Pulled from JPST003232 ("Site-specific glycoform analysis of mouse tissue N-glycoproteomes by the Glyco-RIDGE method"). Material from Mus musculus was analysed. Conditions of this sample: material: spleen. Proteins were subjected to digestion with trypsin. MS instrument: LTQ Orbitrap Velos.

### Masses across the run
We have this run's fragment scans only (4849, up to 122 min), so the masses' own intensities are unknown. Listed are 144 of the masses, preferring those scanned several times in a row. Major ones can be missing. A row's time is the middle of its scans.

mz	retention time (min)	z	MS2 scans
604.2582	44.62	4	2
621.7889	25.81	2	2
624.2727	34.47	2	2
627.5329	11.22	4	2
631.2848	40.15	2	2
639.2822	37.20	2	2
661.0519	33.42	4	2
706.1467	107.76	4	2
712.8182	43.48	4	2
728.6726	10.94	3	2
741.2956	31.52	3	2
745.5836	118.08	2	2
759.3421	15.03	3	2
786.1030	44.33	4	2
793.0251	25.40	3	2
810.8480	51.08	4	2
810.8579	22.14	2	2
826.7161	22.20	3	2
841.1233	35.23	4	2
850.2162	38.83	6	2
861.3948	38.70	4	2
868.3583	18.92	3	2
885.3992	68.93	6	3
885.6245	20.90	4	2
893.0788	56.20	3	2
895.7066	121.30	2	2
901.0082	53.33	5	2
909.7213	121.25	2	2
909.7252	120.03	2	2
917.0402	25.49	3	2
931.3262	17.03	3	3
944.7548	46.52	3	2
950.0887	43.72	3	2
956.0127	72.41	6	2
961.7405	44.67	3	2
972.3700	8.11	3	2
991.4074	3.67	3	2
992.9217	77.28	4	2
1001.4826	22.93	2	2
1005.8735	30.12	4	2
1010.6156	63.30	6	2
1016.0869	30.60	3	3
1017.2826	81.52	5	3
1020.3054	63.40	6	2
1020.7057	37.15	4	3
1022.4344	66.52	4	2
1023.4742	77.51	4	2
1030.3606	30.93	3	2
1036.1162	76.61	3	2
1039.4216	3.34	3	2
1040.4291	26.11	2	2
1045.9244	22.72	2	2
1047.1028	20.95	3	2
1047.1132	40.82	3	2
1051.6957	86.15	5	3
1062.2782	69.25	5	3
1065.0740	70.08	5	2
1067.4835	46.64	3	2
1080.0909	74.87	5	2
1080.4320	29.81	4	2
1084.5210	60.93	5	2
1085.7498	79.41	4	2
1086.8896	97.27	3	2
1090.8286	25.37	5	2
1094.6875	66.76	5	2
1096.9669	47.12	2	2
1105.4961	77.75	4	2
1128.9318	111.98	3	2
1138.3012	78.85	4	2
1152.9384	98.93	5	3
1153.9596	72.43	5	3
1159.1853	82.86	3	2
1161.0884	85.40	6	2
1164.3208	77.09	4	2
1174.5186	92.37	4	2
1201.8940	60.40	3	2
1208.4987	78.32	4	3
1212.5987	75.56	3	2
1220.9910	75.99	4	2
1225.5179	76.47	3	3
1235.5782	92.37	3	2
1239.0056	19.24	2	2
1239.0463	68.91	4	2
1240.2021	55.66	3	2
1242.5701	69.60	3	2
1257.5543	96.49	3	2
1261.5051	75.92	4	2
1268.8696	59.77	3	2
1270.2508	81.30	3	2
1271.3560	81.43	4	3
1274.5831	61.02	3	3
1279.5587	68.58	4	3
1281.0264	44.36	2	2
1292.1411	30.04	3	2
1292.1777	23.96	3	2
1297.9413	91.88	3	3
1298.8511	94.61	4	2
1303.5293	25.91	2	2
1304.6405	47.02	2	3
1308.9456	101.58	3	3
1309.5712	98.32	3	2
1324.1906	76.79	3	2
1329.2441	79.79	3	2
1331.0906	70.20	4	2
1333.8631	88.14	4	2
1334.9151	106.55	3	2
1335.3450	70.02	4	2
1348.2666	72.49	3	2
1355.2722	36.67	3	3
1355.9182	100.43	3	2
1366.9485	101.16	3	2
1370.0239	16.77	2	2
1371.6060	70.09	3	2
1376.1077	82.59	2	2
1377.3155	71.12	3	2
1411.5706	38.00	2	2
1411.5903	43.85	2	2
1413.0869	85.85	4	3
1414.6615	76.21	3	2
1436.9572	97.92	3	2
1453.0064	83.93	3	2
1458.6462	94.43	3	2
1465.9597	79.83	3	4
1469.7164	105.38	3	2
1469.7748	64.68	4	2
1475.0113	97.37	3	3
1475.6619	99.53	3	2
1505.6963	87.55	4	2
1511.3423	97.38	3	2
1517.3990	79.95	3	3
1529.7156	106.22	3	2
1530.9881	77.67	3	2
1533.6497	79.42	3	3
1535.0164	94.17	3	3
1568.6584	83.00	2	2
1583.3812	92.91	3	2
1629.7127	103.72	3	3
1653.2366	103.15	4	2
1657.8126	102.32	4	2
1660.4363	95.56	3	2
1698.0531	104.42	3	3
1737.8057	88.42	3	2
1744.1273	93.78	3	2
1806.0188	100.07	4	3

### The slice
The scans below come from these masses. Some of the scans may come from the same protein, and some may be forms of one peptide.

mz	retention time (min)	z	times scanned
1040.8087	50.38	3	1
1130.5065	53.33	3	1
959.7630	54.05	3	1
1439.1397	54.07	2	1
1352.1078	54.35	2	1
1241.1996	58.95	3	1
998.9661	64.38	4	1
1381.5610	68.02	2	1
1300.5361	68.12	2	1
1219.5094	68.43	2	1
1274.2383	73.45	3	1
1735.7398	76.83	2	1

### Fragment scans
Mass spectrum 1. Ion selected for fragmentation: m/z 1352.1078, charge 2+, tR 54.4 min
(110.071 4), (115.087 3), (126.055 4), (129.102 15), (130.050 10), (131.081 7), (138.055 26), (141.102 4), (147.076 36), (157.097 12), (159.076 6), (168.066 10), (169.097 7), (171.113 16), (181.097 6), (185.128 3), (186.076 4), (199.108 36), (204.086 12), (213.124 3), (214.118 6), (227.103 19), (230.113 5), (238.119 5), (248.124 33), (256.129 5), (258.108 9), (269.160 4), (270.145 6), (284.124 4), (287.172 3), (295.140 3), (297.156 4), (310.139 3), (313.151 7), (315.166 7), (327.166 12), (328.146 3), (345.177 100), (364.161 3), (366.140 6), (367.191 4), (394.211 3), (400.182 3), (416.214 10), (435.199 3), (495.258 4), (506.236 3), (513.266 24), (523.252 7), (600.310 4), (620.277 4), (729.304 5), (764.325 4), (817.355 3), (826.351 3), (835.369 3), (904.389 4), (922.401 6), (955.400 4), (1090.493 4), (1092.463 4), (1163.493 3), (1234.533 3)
Top hit: GVGTPEPTNSAEEPEHAANGSASPAPTQ, 90%
Interpreted peaks:
345.18 → y3
147.08 → y1
199.11 → int(TP)
248.12 → y2
513.27 → y5
227.10 → int(PE)
171.11 → int(TP-CO)
129.10 → a2
327.17 → y3-H2O
157.10 → b2
130.05 → y1-NH3
416.21 → y4
169.10 → int(PA)
523.25 → b6-H2O
313.15 → int(PTN)
131.08 → int(GT-CO)
315.17 → b4
214.12 → b3
159.08 → int(GT)
270.15 → int(APT)
181.10 → int(TP-H2O)
238.12 → int(GTP-H2O)
256.13 → int(GTP)
230.11 → y2-H2O
141.10 → int(PA-CO)
495.26 → y5-H2O
297.16 → b4-H2O
620.28 → int(PEHAAN)
110.07 → H immonium
400.18 → int(PTNS)
295.14 → int(PTN-H2O)
328.15 → y3-NH3
435.20 → int(PEHA)
287.17 → a4
394.21 → b5-H2O
506.24 → int(PEHAA)
364.16 → int(PEH)

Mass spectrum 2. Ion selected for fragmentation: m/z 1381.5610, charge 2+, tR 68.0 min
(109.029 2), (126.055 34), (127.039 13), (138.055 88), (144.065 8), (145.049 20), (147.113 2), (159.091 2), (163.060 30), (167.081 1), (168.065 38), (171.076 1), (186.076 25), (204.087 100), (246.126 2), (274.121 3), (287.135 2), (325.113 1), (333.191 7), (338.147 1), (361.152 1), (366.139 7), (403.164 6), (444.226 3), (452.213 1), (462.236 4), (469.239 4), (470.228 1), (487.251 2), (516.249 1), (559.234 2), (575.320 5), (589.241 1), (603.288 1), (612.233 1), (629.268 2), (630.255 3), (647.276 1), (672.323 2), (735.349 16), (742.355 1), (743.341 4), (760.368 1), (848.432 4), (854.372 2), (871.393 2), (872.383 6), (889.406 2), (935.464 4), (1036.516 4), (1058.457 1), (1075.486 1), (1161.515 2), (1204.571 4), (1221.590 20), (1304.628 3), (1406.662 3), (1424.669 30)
Top hit: AN(+1540.53)TSIC(+57.02)LEWK, 90%
Interpreted peaks:
204.09 → oxonium HexNAc
138.06 → oxonium HexNAc fragment
168.07 → oxonium HexNAc-2H2O
1424.67 → Y1
186.08 → oxonium HexNAc-H2O
1221.59 → Y0
735.35 → y5
144.07 → oxonium HexNAc fragment
333.19 → y2
366.14 → oxonium HexHexNAc
403.16 → int(C(+57.02)LE)
872.38 → b8-NH3
575.32 → y4
1036.52 → y8
935.46 → y7
848.43 → y6
462.24 → y3
469.24 → b5-H2O
743.34 → b7-NH3
444.23 → y3-H2O
274.12 → int(IC(+57.02))
630.26 → b6-NH3
889.41 → b8
871.39 → b8-H2O
287.14 → b3
159.09 → W immonium
487.25 → b5
629.27 → b6-H2O
246.13 → int(IC(+57.02)-CO)
147.11 → y1
1058.46 → b9-NH3
742.36 → b7-H2O
1075.49 → b9
760.37 → b7
589.24 → int(C(+57.02)LEW)
516.25 → int(IC(+57.02)LE)
361.15 → int(SIC(+57.02))
647.28 → b6
470.23 → b5-NH3

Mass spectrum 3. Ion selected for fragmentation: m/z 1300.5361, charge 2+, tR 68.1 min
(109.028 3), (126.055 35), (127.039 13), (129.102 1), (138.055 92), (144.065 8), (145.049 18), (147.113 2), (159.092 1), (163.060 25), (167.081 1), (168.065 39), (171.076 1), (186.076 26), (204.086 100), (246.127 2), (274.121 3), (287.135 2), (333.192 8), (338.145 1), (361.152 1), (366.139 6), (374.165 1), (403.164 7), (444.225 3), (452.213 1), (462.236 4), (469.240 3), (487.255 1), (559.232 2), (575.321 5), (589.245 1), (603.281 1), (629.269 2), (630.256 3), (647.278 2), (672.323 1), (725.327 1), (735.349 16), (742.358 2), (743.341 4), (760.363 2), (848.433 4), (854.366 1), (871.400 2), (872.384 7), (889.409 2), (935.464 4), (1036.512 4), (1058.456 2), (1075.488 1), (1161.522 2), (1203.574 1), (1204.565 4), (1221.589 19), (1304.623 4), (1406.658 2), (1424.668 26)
Top hit: AN(+1378.48)TSIC(+57.02)LEWK, 90%
Interpreted peaks:
204.09 → oxonium HexNAc
138.06 → oxonium HexNAc fragment
168.07 → oxonium HexNAc-2H2O
186.08 → oxonium HexNAc-H2O
1424.67 → Y1
1221.59 → Y0
735.35 → y5
144.07 → oxonium HexNAc fragment
333.19 → y2
403.16 → int(C(+57.02)LE)
872.38 → b8-NH3
366.14 → oxonium HexHexNAc
575.32 → y4
848.43 → y6
462.24 → y3
743.34 → b7-NH3
1036.51 → y8
935.46 → y7
469.24 → b5-H2O
274.12 → int(IC(+57.02))
444.23 → y3-H2O
630.26 → b6-NH3
889.41 → b8
287.14 → b3
871.40 → b8-H2O
629.27 → b6-H2O
1058.46 → b9-NH3
742.36 → b7-H2O
147.11 → y1
760.36 → b7
647.28 → b6
246.13 → int(IC(+57.02)-CO)
487.26 → b5
589.25 → int(C(+57.02)LEW)
159.09 → W immonium
129.10 → y1-H2O
1075.49 → b9
374.17 → b4
361.15 → int(SIC(+57.02))

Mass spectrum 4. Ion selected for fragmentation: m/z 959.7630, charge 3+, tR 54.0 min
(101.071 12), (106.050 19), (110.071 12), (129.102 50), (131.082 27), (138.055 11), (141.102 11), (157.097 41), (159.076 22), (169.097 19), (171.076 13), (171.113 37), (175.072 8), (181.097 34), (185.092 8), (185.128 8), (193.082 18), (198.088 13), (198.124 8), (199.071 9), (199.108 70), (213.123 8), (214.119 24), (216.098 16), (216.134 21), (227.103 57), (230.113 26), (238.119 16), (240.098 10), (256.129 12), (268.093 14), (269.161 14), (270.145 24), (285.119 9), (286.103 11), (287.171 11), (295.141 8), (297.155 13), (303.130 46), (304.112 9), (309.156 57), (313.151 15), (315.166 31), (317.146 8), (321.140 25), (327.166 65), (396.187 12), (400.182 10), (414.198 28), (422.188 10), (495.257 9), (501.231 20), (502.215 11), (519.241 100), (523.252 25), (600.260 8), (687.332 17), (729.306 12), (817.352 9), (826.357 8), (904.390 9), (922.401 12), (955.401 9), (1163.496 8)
Relative to scan 1, the neutral mass is about 174.07 Da heavier. Recurring here: that scan's b2, b3 and b4. Moved by the same mass: that scan's y1 to 321.14 (y3 here), y2 to 422.19 (y4 here), y3 to 519.24 (y5 here), y5 to 687.33 (y7 here).
Top hit: GVGTPEPTNSAEEPEHAANGSASPAPTQSS, 90%
Interpreted peaks:
519.24 → y5
327.17 → int(PTQ)
309.16 → int(PTQ-H2O)
129.10 → a2
303.13 → y3-H2O
157.10 → b2
315.17 → b4
414.20 → int(PTQS)
321.14 → y3
523.25 → b6-H2O
214.12 → b3
270.15 → int(APT)
501.23 → y5-H2O
106.05 → y1
193.08 → y2
687.33 → y7
216.10 → int(GSA)
238.12 → int(GTP-H2O)
313.15 → int(PTN)
198.09 → int(GSA-H2O)
297.16 → b4-H2O
110.07 → H immonium
256.13 → int(GTP)
101.07 → Q immonium
502.22 → y5-NH3
287.17 → a4
400.18 → int(PTNS)
422.19 → y4
495.26 → int(PAPTQ)
304.11 → y3-NH3
600.26 → int(PTNSAE)
175.07 → y2-H2O
317.15 → int(TQS)
295.14 → int(PTN-H2O)

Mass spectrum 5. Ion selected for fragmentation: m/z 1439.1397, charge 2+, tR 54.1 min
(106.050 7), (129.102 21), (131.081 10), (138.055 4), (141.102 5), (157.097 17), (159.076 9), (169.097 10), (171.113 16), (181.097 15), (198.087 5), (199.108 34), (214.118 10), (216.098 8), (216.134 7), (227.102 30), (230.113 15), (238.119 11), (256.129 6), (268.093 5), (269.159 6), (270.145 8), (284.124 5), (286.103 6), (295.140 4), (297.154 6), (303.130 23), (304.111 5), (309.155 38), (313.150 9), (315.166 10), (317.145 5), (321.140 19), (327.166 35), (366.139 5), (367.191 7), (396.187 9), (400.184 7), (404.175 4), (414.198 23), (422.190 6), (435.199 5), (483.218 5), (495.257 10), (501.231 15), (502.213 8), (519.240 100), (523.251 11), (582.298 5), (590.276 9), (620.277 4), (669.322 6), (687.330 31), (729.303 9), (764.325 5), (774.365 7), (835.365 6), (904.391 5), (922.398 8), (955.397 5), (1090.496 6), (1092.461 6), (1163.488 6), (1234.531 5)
Same neutral mass as scan 4, at another charge and at about the same time. Shared peaks include that scan's b2, b3, b4, y1, y3, y4, y5 and y7.
Top hit: GVGTPEPTNSAEEPEHAANGSASPAPTQSS, 90%
Interpreted peaks:
519.24 → y5
309.16 → int(PTQ-H2O)
327.17 → int(PTQ)
199.11 → int(TP)
687.33 → y7
227.10 → int(PE)
414.20 → int(PTQS)
303.13 → y3-H2O
129.10 → a2
321.14 → y3
157.10 → b2
171.11 → int(TP-CO)
181.10 → int(TP-H2O)
501.23 → y5-H2O
230.11 → int(TQ)
523.25 → b6-H2O
238.12 → int(GTP-H2O)
495.26 → int(PAPTQ)
315.17 → b4
169.10 → int(PA)
214.12 → b3
131.08 → int(GT-CO)
313.15 → int(PTN)
590.28 → y6
159.08 → int(GT)
270.15 → int(APT)
216.10 → int(TN)
502.21 → y5-NH3
774.37 → y8
106.05 → y1
400.18 → int(PTNS)
256.13 → int(GTP)
297.15 → b4-H2O
422.19 → y4
669.32 → y7-H2O
304.11 → y3-NH3
141.10 → int(PA-CO)
198.09 → int(TN-H2O)
317.15 → int(TQS)
435.20 → int(PEHA)
295.14 → int(PTN-H2O)
404.18 → y4-H2O
620.28 → int(PEHAAN)

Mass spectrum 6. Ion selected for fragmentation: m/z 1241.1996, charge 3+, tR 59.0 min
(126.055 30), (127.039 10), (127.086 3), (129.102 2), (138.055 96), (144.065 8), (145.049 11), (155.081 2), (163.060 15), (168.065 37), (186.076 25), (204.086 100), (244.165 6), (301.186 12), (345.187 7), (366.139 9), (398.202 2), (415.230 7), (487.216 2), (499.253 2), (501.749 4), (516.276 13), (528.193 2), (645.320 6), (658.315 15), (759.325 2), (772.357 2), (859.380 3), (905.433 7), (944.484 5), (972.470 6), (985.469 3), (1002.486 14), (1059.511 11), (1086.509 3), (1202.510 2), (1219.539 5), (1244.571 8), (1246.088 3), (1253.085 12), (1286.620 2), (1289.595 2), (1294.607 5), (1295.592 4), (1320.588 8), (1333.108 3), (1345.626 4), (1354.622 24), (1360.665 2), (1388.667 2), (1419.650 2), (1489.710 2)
Top hit: TSRPTDNSIN(+1216.42)VTC(+57.02)GPPYETNGPK, 90%
Interpreted peaks:
204.09 → oxonium HexNAc
138.06 → oxonium HexNAc fragment
168.07 → oxonium HexNAc-2H2O
186.08 → oxonium HexNAc-H2O
1354.62 → Y1^2
658.32 → b6
1002.49 → y9
516.28 → y5
1253.09 → Y0^2
301.19 → y3
1059.51 → y10
366.14 → oxonium HexHexNAc
1320.59 → y12
144.07 → oxonium HexNAc fragment
415.23 → y4
345.19 → b3
905.43 → y8
244.17 → y2
645.32 → y6
972.47 → b9
1219.54 → y11
944.48 → a9
501.75 → y9^2
859.38 → b8
985.47 → y9-NH3
127.09 → int(GP-CO)
1086.51 → b10
398.20 → y4-NH3
528.19 → oxonium Hex2HexNAc
129.10 → y1-H2O
499.25 → y5-NH3
772.36 → b7
1286.62 → b12
487.22 → int(PPYE)
1419.65 → y13
155.08 → int(GP)
1202.51 → y11-NH3

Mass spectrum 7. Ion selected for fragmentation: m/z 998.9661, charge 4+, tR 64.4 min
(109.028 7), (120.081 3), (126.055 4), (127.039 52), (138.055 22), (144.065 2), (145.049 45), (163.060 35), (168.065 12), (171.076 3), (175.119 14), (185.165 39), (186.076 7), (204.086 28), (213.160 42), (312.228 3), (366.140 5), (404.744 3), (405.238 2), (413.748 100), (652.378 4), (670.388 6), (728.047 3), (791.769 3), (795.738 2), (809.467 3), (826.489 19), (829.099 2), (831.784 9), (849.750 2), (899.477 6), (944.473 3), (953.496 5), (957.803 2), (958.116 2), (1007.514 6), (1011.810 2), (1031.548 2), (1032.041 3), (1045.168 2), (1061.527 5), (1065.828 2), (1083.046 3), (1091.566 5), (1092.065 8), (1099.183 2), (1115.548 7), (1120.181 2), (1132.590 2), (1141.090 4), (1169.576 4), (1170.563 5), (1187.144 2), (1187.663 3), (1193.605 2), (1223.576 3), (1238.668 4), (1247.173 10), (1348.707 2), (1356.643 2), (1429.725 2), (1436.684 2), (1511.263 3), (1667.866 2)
Top hit: IVVPLNNREN(+1702.58)ISDPTSPLRR, 90%
Interpreted peaks:
413.75 → y7^2
213.16 → b2
185.17 → a2
204.09 → oxonium HexNAc
138.06 → oxonium HexNAc fragment
826.49 → y7
175.12 → y1
168.07 → oxonium HexNAc-2H2O
1247.17 → Y1^2
831.78 → Y1^3
186.08 → oxonium HexNAc-H2O
1007.51 → Y4^3
899.48 → Y2^3
953.50 → Y3^3
1061.53 → Y5^3
366.14 → oxonium HexHexNAc
652.38 → int(PTSPLR)
809.47 → y7-NH3
312.23 → b3
404.74 → y7-H2O^2
1348.71 → Y2^2
405.24 → y7-NH3^2
144.07 → oxonium HexNAc fragment

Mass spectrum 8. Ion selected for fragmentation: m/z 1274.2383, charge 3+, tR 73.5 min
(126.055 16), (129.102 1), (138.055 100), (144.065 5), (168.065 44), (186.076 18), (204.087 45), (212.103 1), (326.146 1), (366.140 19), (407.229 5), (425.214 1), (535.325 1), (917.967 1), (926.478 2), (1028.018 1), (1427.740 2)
Top hit: unassigned

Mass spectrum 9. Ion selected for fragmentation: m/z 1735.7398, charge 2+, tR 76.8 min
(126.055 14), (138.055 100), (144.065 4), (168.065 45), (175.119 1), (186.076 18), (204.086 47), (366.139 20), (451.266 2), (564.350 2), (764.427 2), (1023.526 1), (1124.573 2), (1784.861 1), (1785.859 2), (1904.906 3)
Top hit: no confident match

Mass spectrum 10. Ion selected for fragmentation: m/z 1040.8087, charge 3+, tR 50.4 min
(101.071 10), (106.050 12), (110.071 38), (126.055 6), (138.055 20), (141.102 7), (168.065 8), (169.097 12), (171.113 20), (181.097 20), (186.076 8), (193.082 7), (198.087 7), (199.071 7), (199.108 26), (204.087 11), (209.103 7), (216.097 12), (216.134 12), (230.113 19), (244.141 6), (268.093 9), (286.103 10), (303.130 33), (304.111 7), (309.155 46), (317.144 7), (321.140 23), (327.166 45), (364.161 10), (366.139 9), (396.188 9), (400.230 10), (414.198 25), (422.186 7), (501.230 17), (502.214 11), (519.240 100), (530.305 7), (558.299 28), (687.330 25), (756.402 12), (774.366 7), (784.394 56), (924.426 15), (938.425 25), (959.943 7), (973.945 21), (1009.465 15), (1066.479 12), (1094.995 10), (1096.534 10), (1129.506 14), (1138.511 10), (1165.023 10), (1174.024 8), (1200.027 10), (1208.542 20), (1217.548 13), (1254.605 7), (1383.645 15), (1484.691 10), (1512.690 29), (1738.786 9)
Relative to scan 4, this peptide measures about 243.14 Da heavier. The peaks in common include that scan's y1, y2, y3, y4, y5 and y7. Shifted by that mass: scan 4's b2 to 400.23 (b4 here), b4 to 558.30 (b6 here).
Top hit: SRGVGTPEPTNSAEEPEHAANGSASPAPTQSS, 99%
Interpreted peaks:
519.24 → y5
784.39 → b8
309.16 → int(PTQ-H2O)
327.17 → int(PTQ)
110.07 → H immonium
303.13 → y3-H2O
1512.69 → b15
558.30 → b6
199.11 → int(TP)
938.43 → b18^2
687.33 → y7
414.20 → int(PTQS)
321.14 → y3
973.95 → b19^2
181.10 → int(TP-H2O)
171.11 → int(TP-CO)
1208.54 → b25-H2O^2
230.11 → int(TQ)
501.23 → y5-H2O
1009.47 → b20^2
1383.65 → b14
1129.51 → b23-H2O^2
1217.55 → b25^2
216.10 → int(TN)
756.40 → a8
169.10 → int(PA)
1066.48 → b21^2
106.05 → y1
502.21 → y5-NH3
1484.69 → a15
1095.00 → b22^2
1096.53 → b11
1165.02 → b24-H2O^2
400.23 → b4
1138.51 → b23^2
364.16 → int(PEH)
101.07 → Q immonium
1738.79 → b17
1174.02 → b24^2
774.37 → y8
530.31 → a6
1254.61 → b13
304.11 → y3-NH3
317.14 → int(TQS)
198.09 → int(TN-H2O)
141.10 → int(PA-CO)
193.08 → y2
422.19 → y4
209.10 → int(HA)
244.14 → b2

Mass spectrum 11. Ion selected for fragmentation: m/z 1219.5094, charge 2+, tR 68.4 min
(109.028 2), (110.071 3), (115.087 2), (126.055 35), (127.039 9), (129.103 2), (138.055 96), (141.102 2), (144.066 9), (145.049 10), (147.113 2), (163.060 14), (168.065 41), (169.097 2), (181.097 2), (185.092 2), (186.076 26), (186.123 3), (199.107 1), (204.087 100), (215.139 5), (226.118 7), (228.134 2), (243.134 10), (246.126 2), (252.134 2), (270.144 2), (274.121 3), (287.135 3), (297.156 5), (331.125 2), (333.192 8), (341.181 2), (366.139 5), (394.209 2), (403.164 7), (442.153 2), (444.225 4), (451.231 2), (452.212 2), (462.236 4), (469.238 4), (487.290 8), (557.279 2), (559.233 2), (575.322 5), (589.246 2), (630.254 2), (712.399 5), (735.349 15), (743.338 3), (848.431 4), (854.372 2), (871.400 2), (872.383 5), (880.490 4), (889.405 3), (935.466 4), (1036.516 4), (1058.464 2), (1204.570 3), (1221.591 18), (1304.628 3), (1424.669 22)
Top hit: AN(+1216.42)TSIC(+57.02)LEWK, 90%
Interpreted peaks:
204.09 → oxonium HexNAc
138.06 → oxonium HexNAc fragment
168.07 → oxonium HexNAc-2H2O
186.08 → oxonium HexNAc-H2O
1424.67 → Y1
1221.59 → Y0
735.35 → y5
243.13 → int(LE)
144.07 → oxonium HexNAc fragment
333.19 → y2
403.16 → int(C(+57.02)LE)
366.14 → oxonium HexHexNAc
872.38 → b8-NH3
575.32 → y4
215.14 → int(LE-CO)
935.47 → y7
848.43 → y6
1036.52 → y8
462.24 → y3
469.24 → b5-H2O
444.23 → y3-H2O
743.34 → b7-NH3
274.12 → int(IC(+57.02))
287.14 → b3
889.41 → b8
147.11 → y1
630.25 → b6-NH3
871.40 → b8-H2O
1058.46 → b9-NH3
129.10 → y1-H2O
589.25 → int(C(+57.02)LEW)
246.13 → int(IC(+57.02)-CO)

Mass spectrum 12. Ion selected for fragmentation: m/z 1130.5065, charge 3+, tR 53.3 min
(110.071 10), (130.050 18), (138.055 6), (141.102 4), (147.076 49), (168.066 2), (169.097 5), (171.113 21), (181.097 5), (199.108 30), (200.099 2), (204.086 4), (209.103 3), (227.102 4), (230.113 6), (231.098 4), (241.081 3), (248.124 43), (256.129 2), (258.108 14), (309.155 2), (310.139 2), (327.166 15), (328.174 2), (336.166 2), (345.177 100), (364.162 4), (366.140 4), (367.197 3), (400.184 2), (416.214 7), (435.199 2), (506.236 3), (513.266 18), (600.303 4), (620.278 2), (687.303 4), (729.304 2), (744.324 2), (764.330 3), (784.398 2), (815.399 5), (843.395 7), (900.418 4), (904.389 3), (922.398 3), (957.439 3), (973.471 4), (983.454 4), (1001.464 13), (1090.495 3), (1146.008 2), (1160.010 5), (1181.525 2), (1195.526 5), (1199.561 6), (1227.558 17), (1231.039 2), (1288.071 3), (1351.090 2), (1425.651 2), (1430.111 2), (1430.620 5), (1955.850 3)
Against scan 1, the neutral mass is about 686.30 Da heavier. Shared peaks include scan 1's y1, y2, y3, y4 and y5. Shifted by that mass: scan 1's b2 to 843.40 (b8 here), b3 to 900.42 (b9 here), b4 to 1001.46 (b10 here).
Top hit: AQEDSRGVGTPEPTNSAEEPEHAANGSASPAPTQ, 99%
Interpreted peaks:
345.18 → y3
147.08 → y1
248.12 → y2
199.11 → int(TP)
171.11 → int(TP-CO)
130.05 → y1-NH3
513.27 → y5
1227.56 → b12
327.17 → y3-H2O
258.11 → int(QE)
1001.46 → b10
110.07 → H immonium
416.21 → y4
843.40 → b8
1199.56 → a12
230.11 → y2-H2O
169.10 → int(PA)
1160.01 → b22^2
181.10 → int(TP-H2O)
1195.53 → b23^2
815.40 → a8
1430.62 → b29-NH3^2
973.47 → a10
141.10 → int(PA-CO)
600.30 → y6
900.42 → b9
687.30 → b6
364.16 → int(PEH)
231.10 → y2-NH3
227.10 → int(PE)
983.45 → b10-H2O
1955.85 → b19
367.20 → int(PAPT)
506.24 → int(PEHAA)
1288.07 → b25^2
209.10 → int(HA)
435.20 → int(PEHA)
256.13 → int(GTP)
1231.04 → b24^2
1425.65 → b14
620.28 → int(PEHAAN)
1430.11 → b29-H2O^2
1351.09 → b27-H2O^2
400.18 → int(PTNS)
744.32 → b7

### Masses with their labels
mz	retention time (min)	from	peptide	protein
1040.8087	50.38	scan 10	SRGVGTPEPTNSAEEPEHAANGSASPAPTQSS	Ptprc
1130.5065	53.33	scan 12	AQEDSRGVGTPEPTNSAEEPEHAANGSASPAPTQ	Ptprc
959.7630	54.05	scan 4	GVGTPEPTNSAEEPEHAANGSASPAPTQSS	Ptprc
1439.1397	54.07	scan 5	GVGTPEPTNSAEEPEHAANGSASPAPTQSS	Ptprc
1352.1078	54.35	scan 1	GVGTPEPTNSAEEPEHAANGSASPAPTQ	Ptprc
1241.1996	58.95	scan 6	TSRPTDNSIN(+1216.42)VTC(+57.02)GPPYETNGPK	Ptprc
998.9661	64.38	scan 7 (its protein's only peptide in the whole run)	IVVPLNNREN(+1702.58)ISDPTSPLRR	Jchain (rests on one peptide)
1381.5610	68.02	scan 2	AN(+1540.53)TSIC(+57.02)LEWK	Ptprc
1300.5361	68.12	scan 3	AN(+1378.48)TSIC(+57.02)LEWK	Ptprc
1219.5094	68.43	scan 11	AN(+1216.42)TSIC(+57.02)LEWK	Ptprc
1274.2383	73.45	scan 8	unlabelled	-
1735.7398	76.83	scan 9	unlabelled	-

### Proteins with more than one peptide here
- Scans 1, 2, 3, 4, 5, 6, 10, 11 and 12: 6 peptides of Receptor-type tyrosine-protein phosphatase C (Ptprc, P06800). These scans cover residues 291-300, 482-504 and 1258-1293 of its 1293 residues.